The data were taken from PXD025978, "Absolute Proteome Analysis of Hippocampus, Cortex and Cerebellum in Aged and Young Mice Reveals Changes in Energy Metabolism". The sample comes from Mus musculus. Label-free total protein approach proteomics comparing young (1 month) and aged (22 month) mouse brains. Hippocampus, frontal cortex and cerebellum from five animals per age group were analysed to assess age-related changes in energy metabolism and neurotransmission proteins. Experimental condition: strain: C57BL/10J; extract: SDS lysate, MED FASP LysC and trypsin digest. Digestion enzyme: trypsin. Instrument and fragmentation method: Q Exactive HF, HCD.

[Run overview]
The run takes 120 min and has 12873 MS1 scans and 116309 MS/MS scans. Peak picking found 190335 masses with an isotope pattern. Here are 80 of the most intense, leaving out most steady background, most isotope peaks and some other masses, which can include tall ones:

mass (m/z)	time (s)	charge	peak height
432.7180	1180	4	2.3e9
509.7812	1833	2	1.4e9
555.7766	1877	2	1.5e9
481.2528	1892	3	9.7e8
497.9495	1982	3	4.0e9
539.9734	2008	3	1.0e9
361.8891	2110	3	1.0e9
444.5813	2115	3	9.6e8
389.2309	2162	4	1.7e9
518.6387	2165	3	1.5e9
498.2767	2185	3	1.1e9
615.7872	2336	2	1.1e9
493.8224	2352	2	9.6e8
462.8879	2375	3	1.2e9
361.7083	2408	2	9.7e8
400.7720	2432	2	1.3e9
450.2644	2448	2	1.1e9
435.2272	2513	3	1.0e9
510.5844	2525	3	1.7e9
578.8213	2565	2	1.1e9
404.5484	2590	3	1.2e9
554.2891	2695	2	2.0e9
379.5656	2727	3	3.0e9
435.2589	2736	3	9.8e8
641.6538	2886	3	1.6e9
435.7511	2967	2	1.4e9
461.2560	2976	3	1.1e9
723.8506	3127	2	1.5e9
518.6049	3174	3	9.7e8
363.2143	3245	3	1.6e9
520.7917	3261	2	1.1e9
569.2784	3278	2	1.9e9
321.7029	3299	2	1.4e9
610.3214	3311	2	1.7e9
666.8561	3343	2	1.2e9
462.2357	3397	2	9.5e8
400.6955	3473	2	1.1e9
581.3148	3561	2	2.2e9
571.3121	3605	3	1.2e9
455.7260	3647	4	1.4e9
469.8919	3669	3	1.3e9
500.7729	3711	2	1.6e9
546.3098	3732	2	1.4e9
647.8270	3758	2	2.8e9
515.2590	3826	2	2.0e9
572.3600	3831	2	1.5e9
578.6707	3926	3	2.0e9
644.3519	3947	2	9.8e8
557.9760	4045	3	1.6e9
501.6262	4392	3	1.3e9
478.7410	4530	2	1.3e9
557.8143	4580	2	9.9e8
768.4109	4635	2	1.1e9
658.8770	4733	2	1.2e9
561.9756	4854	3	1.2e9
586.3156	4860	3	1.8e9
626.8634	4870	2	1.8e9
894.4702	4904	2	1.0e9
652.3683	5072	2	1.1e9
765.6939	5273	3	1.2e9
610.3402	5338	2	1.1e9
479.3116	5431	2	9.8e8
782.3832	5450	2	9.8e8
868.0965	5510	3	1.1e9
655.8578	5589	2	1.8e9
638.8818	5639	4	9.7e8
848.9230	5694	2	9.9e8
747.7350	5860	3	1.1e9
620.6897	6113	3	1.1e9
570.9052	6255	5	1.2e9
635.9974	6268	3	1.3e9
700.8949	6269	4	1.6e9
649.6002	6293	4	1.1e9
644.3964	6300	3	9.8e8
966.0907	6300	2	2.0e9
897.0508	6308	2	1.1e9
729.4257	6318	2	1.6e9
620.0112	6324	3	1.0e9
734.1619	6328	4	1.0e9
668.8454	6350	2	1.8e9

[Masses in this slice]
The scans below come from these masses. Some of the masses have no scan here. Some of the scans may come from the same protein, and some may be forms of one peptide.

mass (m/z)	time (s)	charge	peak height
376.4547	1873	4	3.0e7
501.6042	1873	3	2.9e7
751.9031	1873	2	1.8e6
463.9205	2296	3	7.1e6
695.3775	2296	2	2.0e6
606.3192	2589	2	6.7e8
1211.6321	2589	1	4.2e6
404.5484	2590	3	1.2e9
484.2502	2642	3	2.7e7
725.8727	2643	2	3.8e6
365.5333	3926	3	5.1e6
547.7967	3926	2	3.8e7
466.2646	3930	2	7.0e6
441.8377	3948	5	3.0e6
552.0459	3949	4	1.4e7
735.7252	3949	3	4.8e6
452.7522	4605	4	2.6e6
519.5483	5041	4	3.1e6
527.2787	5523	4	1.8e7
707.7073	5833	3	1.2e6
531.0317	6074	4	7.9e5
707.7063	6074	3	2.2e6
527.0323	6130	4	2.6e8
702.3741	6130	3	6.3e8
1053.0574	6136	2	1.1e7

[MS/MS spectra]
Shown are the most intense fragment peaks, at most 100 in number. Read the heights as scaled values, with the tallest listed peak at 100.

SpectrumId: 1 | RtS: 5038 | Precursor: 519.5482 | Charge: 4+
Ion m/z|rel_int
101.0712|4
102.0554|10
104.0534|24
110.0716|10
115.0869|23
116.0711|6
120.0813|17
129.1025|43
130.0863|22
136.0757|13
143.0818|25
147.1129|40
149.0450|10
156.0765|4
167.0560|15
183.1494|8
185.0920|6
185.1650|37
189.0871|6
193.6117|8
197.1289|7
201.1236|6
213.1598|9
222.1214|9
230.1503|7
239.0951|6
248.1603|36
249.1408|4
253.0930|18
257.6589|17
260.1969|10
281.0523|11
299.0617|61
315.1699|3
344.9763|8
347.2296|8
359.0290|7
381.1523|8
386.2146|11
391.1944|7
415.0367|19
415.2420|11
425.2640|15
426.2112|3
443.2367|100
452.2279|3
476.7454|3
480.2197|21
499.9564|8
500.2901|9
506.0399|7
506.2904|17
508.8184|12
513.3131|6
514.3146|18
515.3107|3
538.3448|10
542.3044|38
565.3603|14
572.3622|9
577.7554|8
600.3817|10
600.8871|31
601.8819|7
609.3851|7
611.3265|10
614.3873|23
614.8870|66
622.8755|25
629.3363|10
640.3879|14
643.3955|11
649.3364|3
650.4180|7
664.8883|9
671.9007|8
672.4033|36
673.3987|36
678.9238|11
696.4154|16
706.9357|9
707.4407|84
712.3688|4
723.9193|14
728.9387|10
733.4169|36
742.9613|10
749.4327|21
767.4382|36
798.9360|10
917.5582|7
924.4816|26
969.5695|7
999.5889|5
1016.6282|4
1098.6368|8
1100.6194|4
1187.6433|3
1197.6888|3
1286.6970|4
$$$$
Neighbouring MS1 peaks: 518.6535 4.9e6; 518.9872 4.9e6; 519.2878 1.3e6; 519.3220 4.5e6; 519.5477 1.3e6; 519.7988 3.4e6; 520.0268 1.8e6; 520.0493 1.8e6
Peak labels:
147.11,y(1)
248.16,y(2)
347.23,y(3)
917.56,y(8)
1016.63,y(9)
508.82,y(9)(2+)
565.36,y(10)(2+)
622.88,y(11)(2+)
673.40,y(12)(2+)
723.92,y(13)(2+)
767.44,y(14)(2+)
386.21,b(3)
193.61,b(3)(2+)
443.24,b(4)
222.12,b(4)(2+)
542.30,b(5)
629.34,b(6)
315.17,b(6)(2+)
129.10,y(1)-H2O
130.09,y(1)-NH3
230.15,y(2)-H2O
116.07,y(2)-NH3(2+)
664.89,y(12)-NH3(2+)
426.21,b(4)-NH3
611.33,b(6)-H2O
712.37,b(7)-H2O
415.24,a(4)
514.31,int. RMLL
101.07,immonium Q
104.05,immonium M
Proposed peptides:
1) RTQGVSTTDLVGRMLLVTK - 99%

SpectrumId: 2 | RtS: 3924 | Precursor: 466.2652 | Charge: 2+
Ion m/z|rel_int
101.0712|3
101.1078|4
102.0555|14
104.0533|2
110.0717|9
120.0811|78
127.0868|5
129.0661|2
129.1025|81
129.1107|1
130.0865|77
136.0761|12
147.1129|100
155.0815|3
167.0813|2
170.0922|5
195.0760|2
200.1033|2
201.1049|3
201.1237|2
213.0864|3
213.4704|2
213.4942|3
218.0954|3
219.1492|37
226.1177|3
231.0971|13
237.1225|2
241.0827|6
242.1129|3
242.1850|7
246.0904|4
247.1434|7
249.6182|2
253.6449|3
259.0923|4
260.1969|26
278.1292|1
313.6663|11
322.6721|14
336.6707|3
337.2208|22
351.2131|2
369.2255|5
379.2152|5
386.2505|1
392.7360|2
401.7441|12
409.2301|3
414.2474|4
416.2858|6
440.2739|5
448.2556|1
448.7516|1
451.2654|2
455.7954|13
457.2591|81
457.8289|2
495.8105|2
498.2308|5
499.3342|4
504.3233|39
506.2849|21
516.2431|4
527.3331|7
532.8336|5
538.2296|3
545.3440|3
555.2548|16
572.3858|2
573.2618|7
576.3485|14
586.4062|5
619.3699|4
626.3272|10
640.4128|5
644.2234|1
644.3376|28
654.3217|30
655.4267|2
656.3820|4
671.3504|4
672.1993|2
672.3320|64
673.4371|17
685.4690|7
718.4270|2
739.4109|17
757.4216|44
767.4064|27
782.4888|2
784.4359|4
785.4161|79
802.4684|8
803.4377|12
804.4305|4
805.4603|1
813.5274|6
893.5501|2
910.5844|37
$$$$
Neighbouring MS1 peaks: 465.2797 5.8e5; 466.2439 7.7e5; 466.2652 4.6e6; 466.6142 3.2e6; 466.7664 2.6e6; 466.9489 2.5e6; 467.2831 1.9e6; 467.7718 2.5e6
Peak labels:
147.11,y(1)
260.20,y(2)
416.29,y(4)
572.39,y(5)
673.44,y(6)
337.22,y(6)(2+)
802.47,y(7)
401.74,y(7)(2+)
259.09,b(2)
516.24,b(4)
573.26,b(5)
672.33,b(6)
336.67,b(6)(2+)
785.42,b(7)
129.10,y(1)-H2O
130.09,y(1)-NH3
242.19,y(2)-H2O
655.43,y(6)-H2O
392.74,y(7)-H2O(2+)
241.08,b(2)-H2O
498.23,b(4)-H2O
249.62,b(4)-H2O(2+)
555.25,b(5)-H2O
278.13,b(5)-H2O(2+)
654.32,b(6)-H2O
767.41,b(7)-H2O
102.06,a(1)
231.10,a(2)
644.34,a(6)
757.42,a(7)
457.26,prec-H2O(2+)
414.25,int. TRGV
101.11,immonium K
Proposed peptides:
1) EETRGVLK - 99%

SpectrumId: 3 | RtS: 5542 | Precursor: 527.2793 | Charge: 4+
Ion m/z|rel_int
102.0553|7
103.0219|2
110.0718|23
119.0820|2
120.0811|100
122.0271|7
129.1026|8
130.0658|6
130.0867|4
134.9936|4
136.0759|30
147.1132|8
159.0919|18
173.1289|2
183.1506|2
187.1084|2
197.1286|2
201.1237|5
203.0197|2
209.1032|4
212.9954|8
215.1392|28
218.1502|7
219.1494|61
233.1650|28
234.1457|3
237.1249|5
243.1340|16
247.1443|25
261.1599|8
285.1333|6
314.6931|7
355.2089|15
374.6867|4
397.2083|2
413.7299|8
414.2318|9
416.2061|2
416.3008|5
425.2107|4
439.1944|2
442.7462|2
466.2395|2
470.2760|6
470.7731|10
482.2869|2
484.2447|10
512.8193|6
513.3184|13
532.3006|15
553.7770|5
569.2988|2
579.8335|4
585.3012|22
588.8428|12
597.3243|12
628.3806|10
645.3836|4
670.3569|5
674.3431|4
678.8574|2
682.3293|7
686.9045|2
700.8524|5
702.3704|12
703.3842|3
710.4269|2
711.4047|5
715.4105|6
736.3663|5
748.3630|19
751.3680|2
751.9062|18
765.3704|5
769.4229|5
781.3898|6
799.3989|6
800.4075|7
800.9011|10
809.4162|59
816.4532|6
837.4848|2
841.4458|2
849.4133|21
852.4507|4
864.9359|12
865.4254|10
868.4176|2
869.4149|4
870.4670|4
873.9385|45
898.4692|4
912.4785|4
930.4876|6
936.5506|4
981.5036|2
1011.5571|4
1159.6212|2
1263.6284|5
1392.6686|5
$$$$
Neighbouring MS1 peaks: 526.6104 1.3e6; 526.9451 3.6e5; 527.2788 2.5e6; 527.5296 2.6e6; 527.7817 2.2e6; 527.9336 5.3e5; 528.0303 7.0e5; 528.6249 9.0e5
Peak labels:
147.11,y(1)
218.15,y(2)
355.21,y(3)
585.30,y(5)
748.36,y(6)
374.69,y(6)(2+)
849.41,y(7)
425.21,y(7)(2+)
702.37,y(12)(2+)
751.91,y(13)(2+)
809.42,y(14)(2+)
873.94,y(15)(2+)
930.49,y(16)(2+)
247.14,b(2)
816.45,b(7)
129.10,y(1)-H2O
130.09,y(1)-NH3
201.12,y(2)-NH3
466.24,y(4)-H2O
416.21,y(7)-H2O(2+)
800.41,y(14)-H2O(2+)
800.90,y(14)-NH3(2+)
864.94,y(15)-H2O(2+)
865.43,y(15)-NH3(2+)
219.15,a(2)
209.10,int. HA
215.14,int. LE-CO
233.17,int. FL-CO
243.13,int. LE
261.16,int. FL
439.19,int. TEHA
102.06,immonium E
110.07,immonium H
120.08,immonium F
136.08,immonium Y
Proposed peptides:
1) VFLEN(deam)VIRDAVTYTEHAK - 99%

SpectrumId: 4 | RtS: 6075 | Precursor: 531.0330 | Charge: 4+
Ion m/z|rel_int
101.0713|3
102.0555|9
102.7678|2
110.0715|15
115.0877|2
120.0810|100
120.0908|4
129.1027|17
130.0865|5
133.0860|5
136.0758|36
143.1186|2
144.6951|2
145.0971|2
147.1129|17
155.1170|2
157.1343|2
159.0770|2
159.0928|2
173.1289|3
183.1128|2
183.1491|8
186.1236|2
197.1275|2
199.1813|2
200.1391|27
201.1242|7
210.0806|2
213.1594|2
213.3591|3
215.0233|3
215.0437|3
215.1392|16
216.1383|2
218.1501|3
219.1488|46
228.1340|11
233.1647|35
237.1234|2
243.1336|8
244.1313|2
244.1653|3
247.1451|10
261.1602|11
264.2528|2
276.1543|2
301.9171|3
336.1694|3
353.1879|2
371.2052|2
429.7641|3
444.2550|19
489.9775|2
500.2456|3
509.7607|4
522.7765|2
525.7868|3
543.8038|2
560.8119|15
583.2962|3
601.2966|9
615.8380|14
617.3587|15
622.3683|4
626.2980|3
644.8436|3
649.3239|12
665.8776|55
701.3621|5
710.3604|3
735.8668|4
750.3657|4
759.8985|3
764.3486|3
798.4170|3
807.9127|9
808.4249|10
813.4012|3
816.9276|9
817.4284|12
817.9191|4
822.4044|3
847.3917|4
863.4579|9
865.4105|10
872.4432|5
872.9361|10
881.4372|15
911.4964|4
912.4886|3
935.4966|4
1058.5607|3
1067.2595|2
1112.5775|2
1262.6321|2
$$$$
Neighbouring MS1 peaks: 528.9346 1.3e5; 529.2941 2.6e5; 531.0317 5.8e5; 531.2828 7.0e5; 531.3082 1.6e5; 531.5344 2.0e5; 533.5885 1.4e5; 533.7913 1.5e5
Against scan 3, the neutral mass is about 15.01 Da heavier. The peaks in common include that scan's b(2), y(1) and y(2). Shifted by that mass, divided by the ion's charge: scan 3's y(14)(2+) to 816.93, y(15)(2+) to 881.44.
Peak labels:
147.11,y(1)
218.15,y(2)
371.21,y(3)
500.25,y(4)
601.30,y(5)
764.35,y(6)
865.41,y(7)
710.36,y(12)(2+)
759.90,y(13)(2+)
816.93,y(14)(2+)
881.44,y(15)(2+)
247.15,b(2)
543.80,b(9)(2+)
129.10,y(1)-H2O
130.09,y(1)-NH3
200.14,y(2)-H2O
201.12,y(2)-NH3
847.39,y(7)-H2O
701.36,y(12)-H2O(2+)
807.91,y(14)-H2O(2+)
872.44,y(15)-H2O(2+)
872.94,y(15)-NH3(2+)
219.15,a(2)
213.16,int. VI
215.14,int. LE-CO
233.16,int. FL-CO
243.13,int. LE
261.16,int. FL
102.06,immonium E
110.07,immonium H
120.08,immonium F
136.08,immonium Y
817.43,y(14)(2+)+i
Proposed peptides:
1) VFLENVIRDAVTYTEH(ox)AK - 90%

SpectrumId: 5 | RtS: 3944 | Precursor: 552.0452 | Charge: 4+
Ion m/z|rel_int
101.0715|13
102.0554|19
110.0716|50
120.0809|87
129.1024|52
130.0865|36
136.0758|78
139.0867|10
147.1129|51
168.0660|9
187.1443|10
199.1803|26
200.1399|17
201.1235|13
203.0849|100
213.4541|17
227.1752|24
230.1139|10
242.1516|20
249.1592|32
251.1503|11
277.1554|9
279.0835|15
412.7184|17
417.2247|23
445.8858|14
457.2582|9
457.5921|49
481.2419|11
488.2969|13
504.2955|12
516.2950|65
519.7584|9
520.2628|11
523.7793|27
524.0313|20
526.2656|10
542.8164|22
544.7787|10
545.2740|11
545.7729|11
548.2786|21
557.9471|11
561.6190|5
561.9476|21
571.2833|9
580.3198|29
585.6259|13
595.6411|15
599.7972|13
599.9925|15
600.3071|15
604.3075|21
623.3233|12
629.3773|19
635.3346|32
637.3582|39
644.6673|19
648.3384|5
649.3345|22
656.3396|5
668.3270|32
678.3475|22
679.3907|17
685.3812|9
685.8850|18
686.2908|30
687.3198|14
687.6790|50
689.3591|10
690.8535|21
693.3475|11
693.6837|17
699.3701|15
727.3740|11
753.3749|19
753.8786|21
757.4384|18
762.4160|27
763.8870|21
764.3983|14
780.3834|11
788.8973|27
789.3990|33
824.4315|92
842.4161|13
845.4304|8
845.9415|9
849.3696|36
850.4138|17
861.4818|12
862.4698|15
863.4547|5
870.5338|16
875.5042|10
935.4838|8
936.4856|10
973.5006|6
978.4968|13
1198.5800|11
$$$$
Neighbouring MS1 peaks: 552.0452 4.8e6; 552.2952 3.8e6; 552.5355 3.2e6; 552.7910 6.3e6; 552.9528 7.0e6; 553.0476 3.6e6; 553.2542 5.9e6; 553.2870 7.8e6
Peak labels:
147.11,y(1)
580.32,y(4)
679.39,y(5)
936.49,y(7)
526.27,y(8)(2+)
1198.58,y(9)
599.80,y(9)(2+)
668.33,y(10)(2+)
445.89,y(10)(3+)
753.37,y(12)(2+)
788.90,y(13)(2+)
845.43,y(14)(2+)
417.22,b(3)
516.30,b(4)
629.38,b(5)
757.44,b(7)
870.53,b(8)
504.30,b(9)(2+)
635.33,b(11)(2+)
699.37,b(12)(2+)
763.89,b(13)(2+)
129.10,y(1)-H2O
130.09,y(1)-NH3
780.38,y(13)-NH3(2+)
690.85,b(12)-NH3(2+)
488.30,a(4)
242.15,int. IAG
101.07,immonium Q
102.06,immonium E
110.07,immonium H
120.08,immonium F
136.08,immonium Y
753.88,y(12)(2+)+i
789.40,y(13)(2+)+i
Proposed peptides:
1) RPYVIAGLHFDQEVNRYK - 99%

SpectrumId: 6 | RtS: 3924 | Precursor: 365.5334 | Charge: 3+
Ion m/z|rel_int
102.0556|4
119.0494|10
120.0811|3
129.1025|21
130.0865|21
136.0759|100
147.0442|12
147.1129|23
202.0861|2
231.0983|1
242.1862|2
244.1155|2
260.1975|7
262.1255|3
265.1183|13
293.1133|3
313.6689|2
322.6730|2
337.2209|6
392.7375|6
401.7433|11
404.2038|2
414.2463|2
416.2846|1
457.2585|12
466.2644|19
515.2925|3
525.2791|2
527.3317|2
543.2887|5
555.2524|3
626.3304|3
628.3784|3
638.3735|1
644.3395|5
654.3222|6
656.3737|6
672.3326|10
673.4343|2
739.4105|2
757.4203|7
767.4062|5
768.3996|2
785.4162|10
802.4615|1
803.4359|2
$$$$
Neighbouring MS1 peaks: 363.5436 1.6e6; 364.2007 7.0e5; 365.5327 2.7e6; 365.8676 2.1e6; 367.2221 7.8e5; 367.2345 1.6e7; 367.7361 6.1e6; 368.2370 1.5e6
Compared with scan 2, the neutral mass is about 163.06 Da heavier. The peaks in common include that scan's y(1), y(2), y(4), y(6), y(6)(2+) and y(7)(2+).
Peak labels:
147.11,y(1)
260.20,y(2)
416.28,y(4)
673.43,y(6)
337.22,y(6)(2+)
401.74,y(7)(2+)
466.26,y(8)(2+)
293.11,b(2)
129.10,y(1)-H2O
130.09,y(1)-NH3
242.19,y(2)-H2O
392.74,y(7)-H2O(2+)
457.26,y(8)-H2O(2+)
265.12,a(2)
231.10,int. ET
414.25,int. TRGV
102.06,immonium E
136.08,immonium Y
Proposed peptides:
1) YEETRGVLK - 99%

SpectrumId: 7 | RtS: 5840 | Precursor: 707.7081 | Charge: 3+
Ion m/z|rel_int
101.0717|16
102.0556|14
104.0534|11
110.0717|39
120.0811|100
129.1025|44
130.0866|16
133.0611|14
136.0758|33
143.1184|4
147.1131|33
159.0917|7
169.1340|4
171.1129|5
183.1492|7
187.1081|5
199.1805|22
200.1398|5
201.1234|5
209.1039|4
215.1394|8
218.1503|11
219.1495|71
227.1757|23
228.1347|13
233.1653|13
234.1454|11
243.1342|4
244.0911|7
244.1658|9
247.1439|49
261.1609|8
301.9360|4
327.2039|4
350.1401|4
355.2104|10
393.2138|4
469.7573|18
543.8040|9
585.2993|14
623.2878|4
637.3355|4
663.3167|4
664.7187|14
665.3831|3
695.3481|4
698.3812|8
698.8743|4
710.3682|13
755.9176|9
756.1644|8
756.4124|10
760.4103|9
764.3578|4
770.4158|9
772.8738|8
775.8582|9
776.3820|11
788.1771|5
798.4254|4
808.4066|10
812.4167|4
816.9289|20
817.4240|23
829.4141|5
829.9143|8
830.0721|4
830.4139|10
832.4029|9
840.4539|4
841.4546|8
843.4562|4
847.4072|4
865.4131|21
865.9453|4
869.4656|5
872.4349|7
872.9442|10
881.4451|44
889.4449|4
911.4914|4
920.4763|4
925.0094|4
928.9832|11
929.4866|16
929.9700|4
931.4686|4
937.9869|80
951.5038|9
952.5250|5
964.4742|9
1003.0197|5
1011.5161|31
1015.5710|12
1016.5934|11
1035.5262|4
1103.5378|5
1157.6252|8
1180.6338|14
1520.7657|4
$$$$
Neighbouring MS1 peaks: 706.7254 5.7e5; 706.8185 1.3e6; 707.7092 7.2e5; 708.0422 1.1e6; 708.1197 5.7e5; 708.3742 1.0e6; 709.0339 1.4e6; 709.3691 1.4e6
Peak labels: none
Proposed peptides: unknown

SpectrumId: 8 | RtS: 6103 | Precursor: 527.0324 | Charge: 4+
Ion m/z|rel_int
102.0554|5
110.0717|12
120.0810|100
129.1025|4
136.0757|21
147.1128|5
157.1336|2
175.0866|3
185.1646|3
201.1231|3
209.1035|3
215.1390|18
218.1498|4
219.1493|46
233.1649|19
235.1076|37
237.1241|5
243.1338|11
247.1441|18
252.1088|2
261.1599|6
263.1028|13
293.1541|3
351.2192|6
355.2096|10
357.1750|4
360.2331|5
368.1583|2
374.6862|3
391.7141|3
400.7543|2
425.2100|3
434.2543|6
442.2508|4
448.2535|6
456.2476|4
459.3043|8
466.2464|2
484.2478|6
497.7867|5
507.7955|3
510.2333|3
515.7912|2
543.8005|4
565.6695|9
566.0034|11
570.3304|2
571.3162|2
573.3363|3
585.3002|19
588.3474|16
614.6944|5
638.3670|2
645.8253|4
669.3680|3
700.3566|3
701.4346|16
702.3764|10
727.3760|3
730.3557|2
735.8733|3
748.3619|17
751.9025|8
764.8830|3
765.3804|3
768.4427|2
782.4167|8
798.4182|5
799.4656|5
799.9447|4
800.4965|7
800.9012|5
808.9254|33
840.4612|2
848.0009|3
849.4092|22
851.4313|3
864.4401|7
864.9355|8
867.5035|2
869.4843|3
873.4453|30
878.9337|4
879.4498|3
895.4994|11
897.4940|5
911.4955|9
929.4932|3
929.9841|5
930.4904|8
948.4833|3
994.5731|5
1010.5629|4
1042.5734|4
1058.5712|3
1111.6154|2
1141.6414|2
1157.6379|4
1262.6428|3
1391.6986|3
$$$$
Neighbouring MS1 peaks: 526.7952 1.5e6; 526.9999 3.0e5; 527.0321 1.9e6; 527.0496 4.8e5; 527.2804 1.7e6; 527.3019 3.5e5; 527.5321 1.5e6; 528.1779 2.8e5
Compared with scan 3, this peptide measures about 0.99 Da lighter. Shared peaks include that scan's y(2), y(3), y(5), y(6), y(6)(2+), y(7), y(7)(2+) and y(13)(2+). Moved by the same mass, divided by the ion's charge: scan 3's y(14)(2+) to 808.93, y(15)(2+) to 873.45, y(16)(2+) to 929.98.
Peak labels:
147.11,y(1)
218.15,y(2)
355.21,y(3)
484.25,y(4)
585.30,y(5)
293.15,y(5)(2+)
748.36,y(6)
374.69,y(6)(2+)
849.41,y(7)
425.21,y(7)(2+)
948.48,y(8)
645.83,y(11)(2+)
751.90,y(13)(2+)
808.93,y(14)(2+)
873.45,y(15)(2+)
929.98,y(16)(2+)
247.14,b(2)
360.23,b(3)
702.38,b(6)
543.80,b(9)(2+)
1157.64,b(10)
129.10,y(1)-H2O
201.12,y(2)-NH3
466.25,y(4)-H2O
730.36,y(6)-H2O
864.44,y(15)-H2O(2+)
864.94,y(15)-NH3(2+)
219.15,a(2)
209.10,int. HA
215.14,int. LE-CO
233.16,int. FL-CO
243.13,int. LE
261.16,int. FL
357.18,int. LEN
368.16,int. TEH
456.25,int. LENV
102.06,immonium E
110.07,immonium H
120.08,immonium F
136.08,immonium Y
930.49,y(16)(2+)+i
Proposed peptides:
1) VFLENVIRDAVTYTEHAK - 99%

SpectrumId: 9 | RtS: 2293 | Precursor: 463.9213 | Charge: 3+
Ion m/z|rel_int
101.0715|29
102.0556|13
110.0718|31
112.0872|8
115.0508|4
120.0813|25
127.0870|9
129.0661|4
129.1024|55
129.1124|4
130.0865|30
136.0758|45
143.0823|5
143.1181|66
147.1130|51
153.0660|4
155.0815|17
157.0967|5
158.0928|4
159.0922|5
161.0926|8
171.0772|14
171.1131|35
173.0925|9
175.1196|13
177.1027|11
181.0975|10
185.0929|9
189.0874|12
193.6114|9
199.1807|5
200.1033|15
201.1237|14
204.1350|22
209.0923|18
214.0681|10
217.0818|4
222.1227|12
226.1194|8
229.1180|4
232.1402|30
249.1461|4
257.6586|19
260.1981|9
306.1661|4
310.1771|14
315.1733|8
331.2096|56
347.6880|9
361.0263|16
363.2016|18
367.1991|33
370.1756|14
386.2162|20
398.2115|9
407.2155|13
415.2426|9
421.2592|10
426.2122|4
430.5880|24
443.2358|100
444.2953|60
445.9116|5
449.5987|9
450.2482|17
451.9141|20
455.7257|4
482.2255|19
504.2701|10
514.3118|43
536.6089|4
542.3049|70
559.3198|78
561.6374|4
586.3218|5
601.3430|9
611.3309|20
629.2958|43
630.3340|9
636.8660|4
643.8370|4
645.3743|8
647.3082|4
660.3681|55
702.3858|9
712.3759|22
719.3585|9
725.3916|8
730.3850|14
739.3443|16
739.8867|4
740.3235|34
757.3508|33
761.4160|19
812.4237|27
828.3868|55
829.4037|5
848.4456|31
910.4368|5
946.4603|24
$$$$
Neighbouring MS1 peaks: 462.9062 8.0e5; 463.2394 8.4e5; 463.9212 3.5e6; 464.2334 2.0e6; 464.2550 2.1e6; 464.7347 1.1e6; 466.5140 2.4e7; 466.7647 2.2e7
Relative to scan 1, this peptide measures about 685.42 Da lighter. The peaks in common include that scan's b(3), b(3)(2+), b(4), b(4)(2+), b(5) and b(6)(2+). Moved by the same mass: scan 1's y(8) to 232.14 (y(2) here), y(9) to 331.21 (y(3) here).
Peak labels:
175.12,y(1)
232.14,y(2)
331.21,y(3)
444.30,y(4)
559.32,y(5)
660.37,y(6)
761.42,y(7)
848.45,y(8)
386.22,b(3)
193.61,b(3)(2+)
443.24,b(4)
222.12,b(4)(2+)
542.30,b(5)
315.17,b(6)(2+)
730.39,b(7)
946.46,b(9)
158.09,y(1)-NH3
426.21,b(4)-NH3
611.33,b(6)-H2O
306.17,b(6)-H2O(2+)
712.38,b(7)-H2O
407.22,b(8)-H2O(2+)
129.11,a(1)
415.24,a(4)
514.31,a(5)
702.39,a(7)
101.07,immonium Q
112.09,immonium R-NH3
Proposed peptides:
1) RTQGVSTTDLVGR - 99%

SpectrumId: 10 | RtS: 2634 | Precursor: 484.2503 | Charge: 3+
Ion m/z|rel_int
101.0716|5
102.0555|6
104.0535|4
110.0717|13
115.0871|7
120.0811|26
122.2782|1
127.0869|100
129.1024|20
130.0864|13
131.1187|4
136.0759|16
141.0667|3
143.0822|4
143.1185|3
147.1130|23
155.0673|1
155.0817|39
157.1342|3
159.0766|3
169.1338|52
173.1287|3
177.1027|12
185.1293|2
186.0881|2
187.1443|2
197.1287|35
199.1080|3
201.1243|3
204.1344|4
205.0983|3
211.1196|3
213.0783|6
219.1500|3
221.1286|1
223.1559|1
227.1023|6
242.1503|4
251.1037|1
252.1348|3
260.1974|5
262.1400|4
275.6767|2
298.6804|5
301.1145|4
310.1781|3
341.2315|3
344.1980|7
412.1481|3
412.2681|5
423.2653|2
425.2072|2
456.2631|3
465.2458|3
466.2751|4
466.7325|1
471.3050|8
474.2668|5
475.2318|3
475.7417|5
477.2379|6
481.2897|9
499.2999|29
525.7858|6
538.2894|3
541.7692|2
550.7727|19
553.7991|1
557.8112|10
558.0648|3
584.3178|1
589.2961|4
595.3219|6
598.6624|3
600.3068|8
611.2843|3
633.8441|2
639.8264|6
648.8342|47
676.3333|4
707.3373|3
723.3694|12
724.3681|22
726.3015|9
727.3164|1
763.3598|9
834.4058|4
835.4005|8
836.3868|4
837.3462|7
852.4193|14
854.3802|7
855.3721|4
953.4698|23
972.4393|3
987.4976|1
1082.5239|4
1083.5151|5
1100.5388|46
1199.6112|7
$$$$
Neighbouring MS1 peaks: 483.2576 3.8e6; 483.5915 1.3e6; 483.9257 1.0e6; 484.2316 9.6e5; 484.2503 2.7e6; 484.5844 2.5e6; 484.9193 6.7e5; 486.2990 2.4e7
Peak labels:
147.11,y(1)
310.18,y(2)
466.28,y(3)
595.32,y(4)
724.37,y(5)
852.42,y(6)
953.47,y(7)
477.24,y(7)(2+)
1100.54,y(8)
550.77,y(8)(2+)
1199.61,y(9)
600.31,y(9)(2+)
648.83,y(10)(2+)
465.25,y(11)(3+)
155.08,b(2)
252.13,b(3)
129.10,y(1)-H2O
130.09,y(1)-NH3
707.34,y(5)-NH3
834.41,y(6)-H2O
835.40,y(6)-NH3
1082.52,y(8)-H2O
1083.52,y(8)-NH3
541.77,y(8)-H2O(2+)
639.83,y(10)-H2O(2+)
127.09,a(2)
169.13,int. PV-CO
197.13,int. PV
344.20,int. PVF
101.07,immonium Q
102.06,immonium E
120.08,immonium F
136.08,immonium Y
Proposed peptides:
1) GPPVFTQEERYK - 99%

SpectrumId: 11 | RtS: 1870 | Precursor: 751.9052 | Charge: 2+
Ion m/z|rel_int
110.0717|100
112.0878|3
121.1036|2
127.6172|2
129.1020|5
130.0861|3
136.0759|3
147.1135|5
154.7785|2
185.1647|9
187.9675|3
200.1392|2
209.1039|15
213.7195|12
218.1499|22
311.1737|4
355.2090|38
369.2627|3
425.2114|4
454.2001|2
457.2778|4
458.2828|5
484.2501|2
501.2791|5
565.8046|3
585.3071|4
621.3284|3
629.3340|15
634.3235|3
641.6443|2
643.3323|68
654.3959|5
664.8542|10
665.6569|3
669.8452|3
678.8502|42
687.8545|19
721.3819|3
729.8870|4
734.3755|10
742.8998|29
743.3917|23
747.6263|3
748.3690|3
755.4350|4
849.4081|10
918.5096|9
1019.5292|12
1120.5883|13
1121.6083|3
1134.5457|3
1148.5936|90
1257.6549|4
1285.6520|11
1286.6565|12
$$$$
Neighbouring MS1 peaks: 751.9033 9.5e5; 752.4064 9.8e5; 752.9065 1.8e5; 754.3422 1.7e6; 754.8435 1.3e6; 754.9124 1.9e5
Against scan 8, the neutral mass is about 602.30 Da lighter. The peaks in common include scan 8's y(1), y(2), y(3), y(4), y(5), y(6), y(7) and y(7)(2+).
Peak labels:
147.11,y(1)
218.15,y(2)
355.21,y(3)
484.25,y(4)
585.31,y(5)
748.37,y(6)
849.41,y(7)
425.21,y(7)(2+)
1019.53,y(9)
1134.55,y(10)
369.26,b(3)
654.40,b(6)
755.44,b(7)
918.51,b(8)
1148.59,b(10)
1285.65,b(11)
643.33,b(11)(2+)
678.85,b(12)(2+)
129.10,y(1)-H2O
130.09,y(1)-NH3
200.14,y(2)-H2O
501.28,b(9)-H2O(2+)
565.80,b(10)-H2O(2+)
634.32,b(11)-H2O(2+)
669.85,b(12)-H2O(2+)
185.16,a(2)
1257.65,a(11)
742.90,prec-H2O(2+)
743.39,prec-NH3(2+)
209.10,int. HA
110.07,immonium H
112.09,immonium R-NH3
136.08,immonium Y
1286.66,b(11)+i
Proposed peptides:
1) VIRDAVTYTEHAK - 99%

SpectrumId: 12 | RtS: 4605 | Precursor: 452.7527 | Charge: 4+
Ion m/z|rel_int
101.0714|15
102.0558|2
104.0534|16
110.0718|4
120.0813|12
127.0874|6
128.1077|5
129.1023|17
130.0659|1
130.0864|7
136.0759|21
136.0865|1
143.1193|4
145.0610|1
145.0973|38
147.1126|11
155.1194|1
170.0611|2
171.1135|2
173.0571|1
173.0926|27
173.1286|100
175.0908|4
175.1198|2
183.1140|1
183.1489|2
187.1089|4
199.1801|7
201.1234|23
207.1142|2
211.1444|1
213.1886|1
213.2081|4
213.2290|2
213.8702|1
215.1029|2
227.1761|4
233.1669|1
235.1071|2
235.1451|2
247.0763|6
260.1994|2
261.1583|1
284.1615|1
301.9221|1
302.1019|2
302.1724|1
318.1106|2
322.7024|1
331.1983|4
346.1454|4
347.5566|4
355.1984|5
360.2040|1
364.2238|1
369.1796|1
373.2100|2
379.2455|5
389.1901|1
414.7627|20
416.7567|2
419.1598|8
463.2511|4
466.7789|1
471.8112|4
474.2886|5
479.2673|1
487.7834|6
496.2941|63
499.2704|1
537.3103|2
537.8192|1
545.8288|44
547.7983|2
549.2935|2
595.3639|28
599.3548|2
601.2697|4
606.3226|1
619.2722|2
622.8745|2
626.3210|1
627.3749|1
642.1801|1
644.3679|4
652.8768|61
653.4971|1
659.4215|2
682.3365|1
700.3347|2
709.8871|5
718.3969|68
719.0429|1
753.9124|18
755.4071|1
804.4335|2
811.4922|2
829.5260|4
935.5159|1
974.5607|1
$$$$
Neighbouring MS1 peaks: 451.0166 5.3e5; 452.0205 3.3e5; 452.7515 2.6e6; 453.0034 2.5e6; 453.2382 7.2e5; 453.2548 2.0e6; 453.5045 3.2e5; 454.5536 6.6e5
Peak labels:
175.12,y(1)
360.20,y(3)
322.70,y(5)(2+)
379.25,y(6)(2+)
414.76,y(7)(2+)
496.29,y(8)(2+)
331.20,y(8)(3+)
545.83,y(9)(2+)
364.22,y(9)(3+)
595.36,y(10)(2+)
652.88,y(11)(2+)
718.40,y(12)(2+)
479.27,y(12)(3+)
753.91,y(13)(2+)
804.43,y(14)(2+)
201.12,b(2)
302.17,b(3)
373.21,b(4)
619.27,b(6)
499.27,y(4)-NH3
627.37,y(5)-NH3
811.49,y(7)-NH3
974.56,y(8)-NH3
487.78,y(8)-NH3(2+)
537.31,y(9)-NH3(2+)
644.37,y(11)-NH3(2+)
709.89,y(12)-NH3(2+)
183.11,b(2)-H2O
284.16,b(3)-H2O
355.20,b(4)-H2O
601.27,b(6)-H2O
700.33,b(7)-H2O
173.13,a(2)
145.10,int. TA-CO
173.09,int. TA
187.11,int. DV-CO
207.11,int. YA-CO
215.10,int. DV
235.11,int. YA
247.08,int. MD
318.11,int. AMD
346.15,int. MDV
419.16,int. TAMD
101.07,immonium Q
104.05,immonium M
136.08,immonium Y
Proposed peptides:
1) TVTAMDVVYALKRQGR - 99%

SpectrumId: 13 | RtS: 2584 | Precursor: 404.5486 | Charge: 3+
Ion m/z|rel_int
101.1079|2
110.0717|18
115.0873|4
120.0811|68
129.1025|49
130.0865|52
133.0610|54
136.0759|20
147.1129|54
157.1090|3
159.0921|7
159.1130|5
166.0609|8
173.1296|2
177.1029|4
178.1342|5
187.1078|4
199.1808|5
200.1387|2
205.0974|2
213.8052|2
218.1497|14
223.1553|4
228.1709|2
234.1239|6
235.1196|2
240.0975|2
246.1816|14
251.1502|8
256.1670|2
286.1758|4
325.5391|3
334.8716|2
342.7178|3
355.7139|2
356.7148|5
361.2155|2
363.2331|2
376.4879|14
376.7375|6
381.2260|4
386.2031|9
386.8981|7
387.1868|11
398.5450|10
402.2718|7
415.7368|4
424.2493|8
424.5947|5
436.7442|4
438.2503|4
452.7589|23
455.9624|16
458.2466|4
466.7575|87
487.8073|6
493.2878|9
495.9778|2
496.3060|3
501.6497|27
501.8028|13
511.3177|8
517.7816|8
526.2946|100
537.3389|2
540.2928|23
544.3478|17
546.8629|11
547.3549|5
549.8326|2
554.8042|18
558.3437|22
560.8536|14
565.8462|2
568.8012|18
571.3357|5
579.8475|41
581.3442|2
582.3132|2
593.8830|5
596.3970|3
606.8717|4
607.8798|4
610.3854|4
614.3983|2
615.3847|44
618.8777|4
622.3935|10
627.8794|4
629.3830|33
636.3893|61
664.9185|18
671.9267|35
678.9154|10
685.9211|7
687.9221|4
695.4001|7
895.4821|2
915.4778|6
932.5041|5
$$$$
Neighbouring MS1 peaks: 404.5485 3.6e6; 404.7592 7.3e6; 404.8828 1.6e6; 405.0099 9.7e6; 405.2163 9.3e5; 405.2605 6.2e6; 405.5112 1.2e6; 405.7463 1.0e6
Peak labels:
133.06,y(2)
356.71,b(6)(2+)
438.25,b(7)(2+)
932.50,b(8)
466.76,b(8)(2+)
540.29,b(9)(2+)
568.80,b(10)(2+)
582.31,b(5)-NH3
695.40,b(6)-NH3
915.48,b(8)-NH3
458.25,b(8)-NH3(2+)
398.55,prec-H2O(3+)
120.08,immonium F
136.08,immonium Y
Proposed peptides:
1) RQGRTLYGFGG - 99%

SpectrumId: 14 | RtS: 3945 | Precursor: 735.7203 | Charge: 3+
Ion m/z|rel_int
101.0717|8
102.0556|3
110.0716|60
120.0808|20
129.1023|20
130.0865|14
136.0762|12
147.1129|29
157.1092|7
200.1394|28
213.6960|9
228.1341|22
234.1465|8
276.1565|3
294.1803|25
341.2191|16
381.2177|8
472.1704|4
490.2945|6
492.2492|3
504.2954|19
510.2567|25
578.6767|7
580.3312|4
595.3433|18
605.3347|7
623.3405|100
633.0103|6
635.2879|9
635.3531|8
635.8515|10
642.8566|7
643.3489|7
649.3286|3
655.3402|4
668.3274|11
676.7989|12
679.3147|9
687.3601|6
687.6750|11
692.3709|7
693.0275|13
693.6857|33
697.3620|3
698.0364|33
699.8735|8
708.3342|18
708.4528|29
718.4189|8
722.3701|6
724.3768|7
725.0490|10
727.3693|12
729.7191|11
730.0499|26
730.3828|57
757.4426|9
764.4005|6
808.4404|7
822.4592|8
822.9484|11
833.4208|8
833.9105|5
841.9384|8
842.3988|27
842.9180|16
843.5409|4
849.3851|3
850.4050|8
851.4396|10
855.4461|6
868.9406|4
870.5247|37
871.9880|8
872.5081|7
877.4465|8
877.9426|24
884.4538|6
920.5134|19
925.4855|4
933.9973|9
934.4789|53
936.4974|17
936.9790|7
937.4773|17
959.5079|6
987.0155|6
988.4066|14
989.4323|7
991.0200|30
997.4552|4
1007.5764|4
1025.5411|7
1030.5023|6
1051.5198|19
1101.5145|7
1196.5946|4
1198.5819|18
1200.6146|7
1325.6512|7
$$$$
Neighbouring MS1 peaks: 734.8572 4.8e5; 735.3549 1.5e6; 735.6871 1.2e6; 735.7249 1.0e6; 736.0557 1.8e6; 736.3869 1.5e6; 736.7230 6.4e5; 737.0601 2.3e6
Same neutral mass as scan 5, in a different charge state and at about the same time. Recurring here: scan 5's b(7), b(8), b(9)(2+), y(1), y(4), y(7), y(9) and y(10)(2+).
Peak labels:
147.11,y(1)
580.33,y(4)
808.44,y(6)
936.50,y(7)
1051.52,y(8)
1198.58,y(9)
668.33,y(10)(2+)
757.44,b(7)
870.52,b(8)
1007.58,b(9)
504.30,b(9)(2+)
635.35,b(11)(2+)
129.10,y(1)-H2O
130.09,y(1)-NH3
729.72,prec-H2O(3+)
730.05,prec-NH3(3+)
341.22,int. VIAG
101.07,immonium Q
102.06,immonium E
110.07,immonium H
120.08,immonium F
136.08,immonium Y
635.85,b(11)(2+)+i
730.38,prec-NH3(3+)+i
Proposed peptides:
1) RPYVIAGLHFDQEVNRYK - 90%

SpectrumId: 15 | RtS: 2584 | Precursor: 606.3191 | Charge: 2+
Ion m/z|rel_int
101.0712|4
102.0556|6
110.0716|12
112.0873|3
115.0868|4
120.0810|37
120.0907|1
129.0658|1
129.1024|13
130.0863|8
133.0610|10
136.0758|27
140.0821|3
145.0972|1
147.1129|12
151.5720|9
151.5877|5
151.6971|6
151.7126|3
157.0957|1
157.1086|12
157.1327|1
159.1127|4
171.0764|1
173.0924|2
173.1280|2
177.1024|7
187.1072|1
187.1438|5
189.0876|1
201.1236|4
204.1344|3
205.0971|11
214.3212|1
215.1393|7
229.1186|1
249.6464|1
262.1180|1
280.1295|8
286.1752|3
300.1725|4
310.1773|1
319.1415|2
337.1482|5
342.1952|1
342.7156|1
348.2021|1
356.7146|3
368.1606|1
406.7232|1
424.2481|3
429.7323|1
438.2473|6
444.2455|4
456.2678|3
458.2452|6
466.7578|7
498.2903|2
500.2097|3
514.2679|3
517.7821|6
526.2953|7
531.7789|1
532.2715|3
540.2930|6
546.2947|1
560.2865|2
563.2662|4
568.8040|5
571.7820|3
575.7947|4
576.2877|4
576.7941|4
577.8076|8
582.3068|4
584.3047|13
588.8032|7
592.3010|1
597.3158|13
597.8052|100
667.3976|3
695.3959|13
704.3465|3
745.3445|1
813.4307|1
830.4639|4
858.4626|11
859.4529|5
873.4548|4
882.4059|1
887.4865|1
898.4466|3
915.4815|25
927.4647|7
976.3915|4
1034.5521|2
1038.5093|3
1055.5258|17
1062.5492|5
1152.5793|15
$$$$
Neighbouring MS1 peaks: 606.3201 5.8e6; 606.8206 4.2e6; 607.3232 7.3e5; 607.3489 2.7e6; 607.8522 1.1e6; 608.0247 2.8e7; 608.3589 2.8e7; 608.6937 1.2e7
The same neutral mass as scan 13, in a different charge state and at about the same time. The peaks in common include scan 13's b(6)(2+), b(7)(2+), b(8)(2+), b(9)(2+), b(10)(2+) and y(2).
Peak labels:
133.06,y(2)
280.13,y(3)
337.15,y(4)
500.21,y(5)
927.46,y(9)
1055.53,y(10)
498.29,b(4)
300.17,b(5)(2+)
356.71,b(6)(2+)
438.25,b(7)(2+)
466.76,b(8)(2+)
540.29,b(9)(2+)
568.80,b(10)(2+)
262.12,y(3)-H2O
319.14,y(4)-H2O
1038.51,y(10)-NH3
582.31,b(5)-NH3
695.40,b(6)-NH3
348.20,b(6)-NH3(2+)
858.46,b(7)-NH3
429.73,b(7)-NH3(2+)
915.48,b(8)-NH3
458.25,b(8)-NH3(2+)
1062.55,b(9)-NH3
531.78,b(9)-NH3(2+)
560.29,b(10)-NH3(2+)
597.32,prec-H2O(2+)
597.81,prec-NH3(2+)
177.10,int. GF-CO
187.14,int. TL-CO
205.10,int. GF
215.14,int. TL
368.16,int. YGF
101.07,immonium Q
112.09,immonium R-NH3
120.08,immonium F
136.08,immonium Y
Proposed peptides:
1) RQGRTLYGFGG - 99%

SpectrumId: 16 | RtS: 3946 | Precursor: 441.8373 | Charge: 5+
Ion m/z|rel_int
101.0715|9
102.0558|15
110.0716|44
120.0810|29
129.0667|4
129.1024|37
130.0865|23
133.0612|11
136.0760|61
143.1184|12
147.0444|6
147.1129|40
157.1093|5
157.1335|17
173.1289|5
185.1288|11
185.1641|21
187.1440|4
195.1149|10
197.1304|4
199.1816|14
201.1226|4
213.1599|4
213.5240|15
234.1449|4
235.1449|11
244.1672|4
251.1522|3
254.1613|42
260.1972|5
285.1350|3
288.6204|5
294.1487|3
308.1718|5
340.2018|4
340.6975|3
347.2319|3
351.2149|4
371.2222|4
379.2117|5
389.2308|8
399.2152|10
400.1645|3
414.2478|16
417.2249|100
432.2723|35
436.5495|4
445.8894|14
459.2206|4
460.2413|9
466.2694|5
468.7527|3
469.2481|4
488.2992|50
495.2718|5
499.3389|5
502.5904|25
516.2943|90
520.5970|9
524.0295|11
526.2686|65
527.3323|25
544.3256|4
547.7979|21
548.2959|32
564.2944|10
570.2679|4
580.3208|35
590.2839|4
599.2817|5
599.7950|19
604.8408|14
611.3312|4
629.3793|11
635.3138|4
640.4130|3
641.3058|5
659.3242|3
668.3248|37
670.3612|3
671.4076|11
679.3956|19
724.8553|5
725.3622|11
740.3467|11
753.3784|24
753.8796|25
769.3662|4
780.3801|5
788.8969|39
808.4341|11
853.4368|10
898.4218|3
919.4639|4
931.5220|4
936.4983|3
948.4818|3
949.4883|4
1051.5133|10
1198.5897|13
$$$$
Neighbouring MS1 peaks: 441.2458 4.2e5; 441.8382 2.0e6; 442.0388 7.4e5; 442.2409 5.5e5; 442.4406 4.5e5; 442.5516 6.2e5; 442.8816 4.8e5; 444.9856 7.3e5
The same neutral mass as scan 5, at another charge and at about the same time. Shared peaks include that scan's y(7), y(8)(2+), y(9), y(9)(2+), y(10)(2+), y(10)(3+), y(12)(2+) and y(13)(2+).
Peak labels:
147.11,y(1)
466.27,y(3)
580.32,y(4)
679.40,y(5)
340.20,y(5)(2+)
808.43,y(6)
936.50,y(7)
468.75,y(7)(2+)
1051.51,y(8)
526.27,y(8)(2+)
1198.59,y(9)
599.80,y(9)(2+)
668.32,y(10)(2+)
445.89,y(10)(3+)
724.86,y(11)(2+)
753.38,y(12)(2+)
502.59,y(12)(3+)
788.90,y(13)(2+)
254.16,b(2)
417.22,b(3)
516.29,b(4)
629.38,b(5)
948.48,b(16)(2+)
129.10,y(1)-H2O
130.09,y(1)-NH3
919.46,y(7)-NH3
460.24,y(7)-NH3(2+)
659.32,y(10)-H2O(2+)
780.38,y(13)-NH3(2+)
399.22,b(3)-H2O
389.23,a(3)
488.30,a(4)
129.07,int. AG
157.13,int. IA-CO
185.13,int. IA
185.16,int. VI-CO
213.16,int. VI
251.15,int. LH
285.14,int. HF
308.17,int. GLH
379.21,int. AGLH
400.16,int. HFD
101.07,immonium Q
102.06,immonium E
110.07,immonium H
120.08,immonium F
136.08,immonium Y
753.88,y(12)(2+)+i
Proposed peptides:
1) RPYVIAGLHFDQEVNRYK - 99%

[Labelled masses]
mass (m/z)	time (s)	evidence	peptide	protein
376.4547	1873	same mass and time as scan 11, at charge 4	VIRDAVTYTEHAK	H4c1
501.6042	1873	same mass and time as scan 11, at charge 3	VIRDAVTYTEHAK	H4c1
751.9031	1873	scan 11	VIRDAVTYTEHAK	H4c1
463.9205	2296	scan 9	RTQGVSTTDLVGR	Pcyt2
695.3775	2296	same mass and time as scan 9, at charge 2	RTQGVSTTDLVGR	Pcyt2
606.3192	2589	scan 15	RQGRTLYGFGG	H4c1
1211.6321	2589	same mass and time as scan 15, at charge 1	RQGRTLYGFGG	H4c1
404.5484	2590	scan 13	RQGRTLYGFGG	H4c1
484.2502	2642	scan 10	GPPVFTQEERYK	Pcyt2
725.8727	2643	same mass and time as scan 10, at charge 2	GPPVFTQEERYK	Pcyt2
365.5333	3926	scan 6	YEETRGVLK	H4c1
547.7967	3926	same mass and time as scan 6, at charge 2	YEETRGVLK	H4c1
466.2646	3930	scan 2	EETRGVLK	H4c1
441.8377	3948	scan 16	RPYVIAGLHFDQEVNRYK	Pcyt2
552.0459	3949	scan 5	RPYVIAGLHFDQEVNRYK	Pcyt2
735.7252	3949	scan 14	RPYVIAGLHFDQEVNRYK	Pcyt2
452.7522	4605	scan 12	TVTAMDVVYALKRQGR	H4c1
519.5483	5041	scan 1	RTQGVSTTDLVGRMLLVTK	Pcyt2
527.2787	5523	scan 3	VFLEN(deam)VIRDAVTYTEHAK	H4c1
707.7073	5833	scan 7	unknown	-
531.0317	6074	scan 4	VFLENVIRDAVTYTEH(ox)AK	H4c1
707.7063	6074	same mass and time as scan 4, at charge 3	VFLENVIRDAVTYTEH(ox)AK	H4c1
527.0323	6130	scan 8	VFLENVIRDAVTYTEHAK	H4c1
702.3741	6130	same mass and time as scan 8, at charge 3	VFLENVIRDAVTYTEHAK	H4c1
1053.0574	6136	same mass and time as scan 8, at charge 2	VFLENVIRDAVTYTEHAK	H4c1

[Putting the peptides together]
- Scans 1, 5, 9, 10, 14 and 16: 4 peptides of Ethanolamine-phosphate cytidylyltransferase (Pcyt2, Q922E4). These scans cover residues 67-78, 140-158 and 260-277 of its 404 residues.
- Scans 2, 3, 4, 6, 8, 11, 12, 13 and 15: 6 peptides of Histone H4 (H4c1, P62806). These scans cover residues 52-78 and 81-103 of its 103 residues.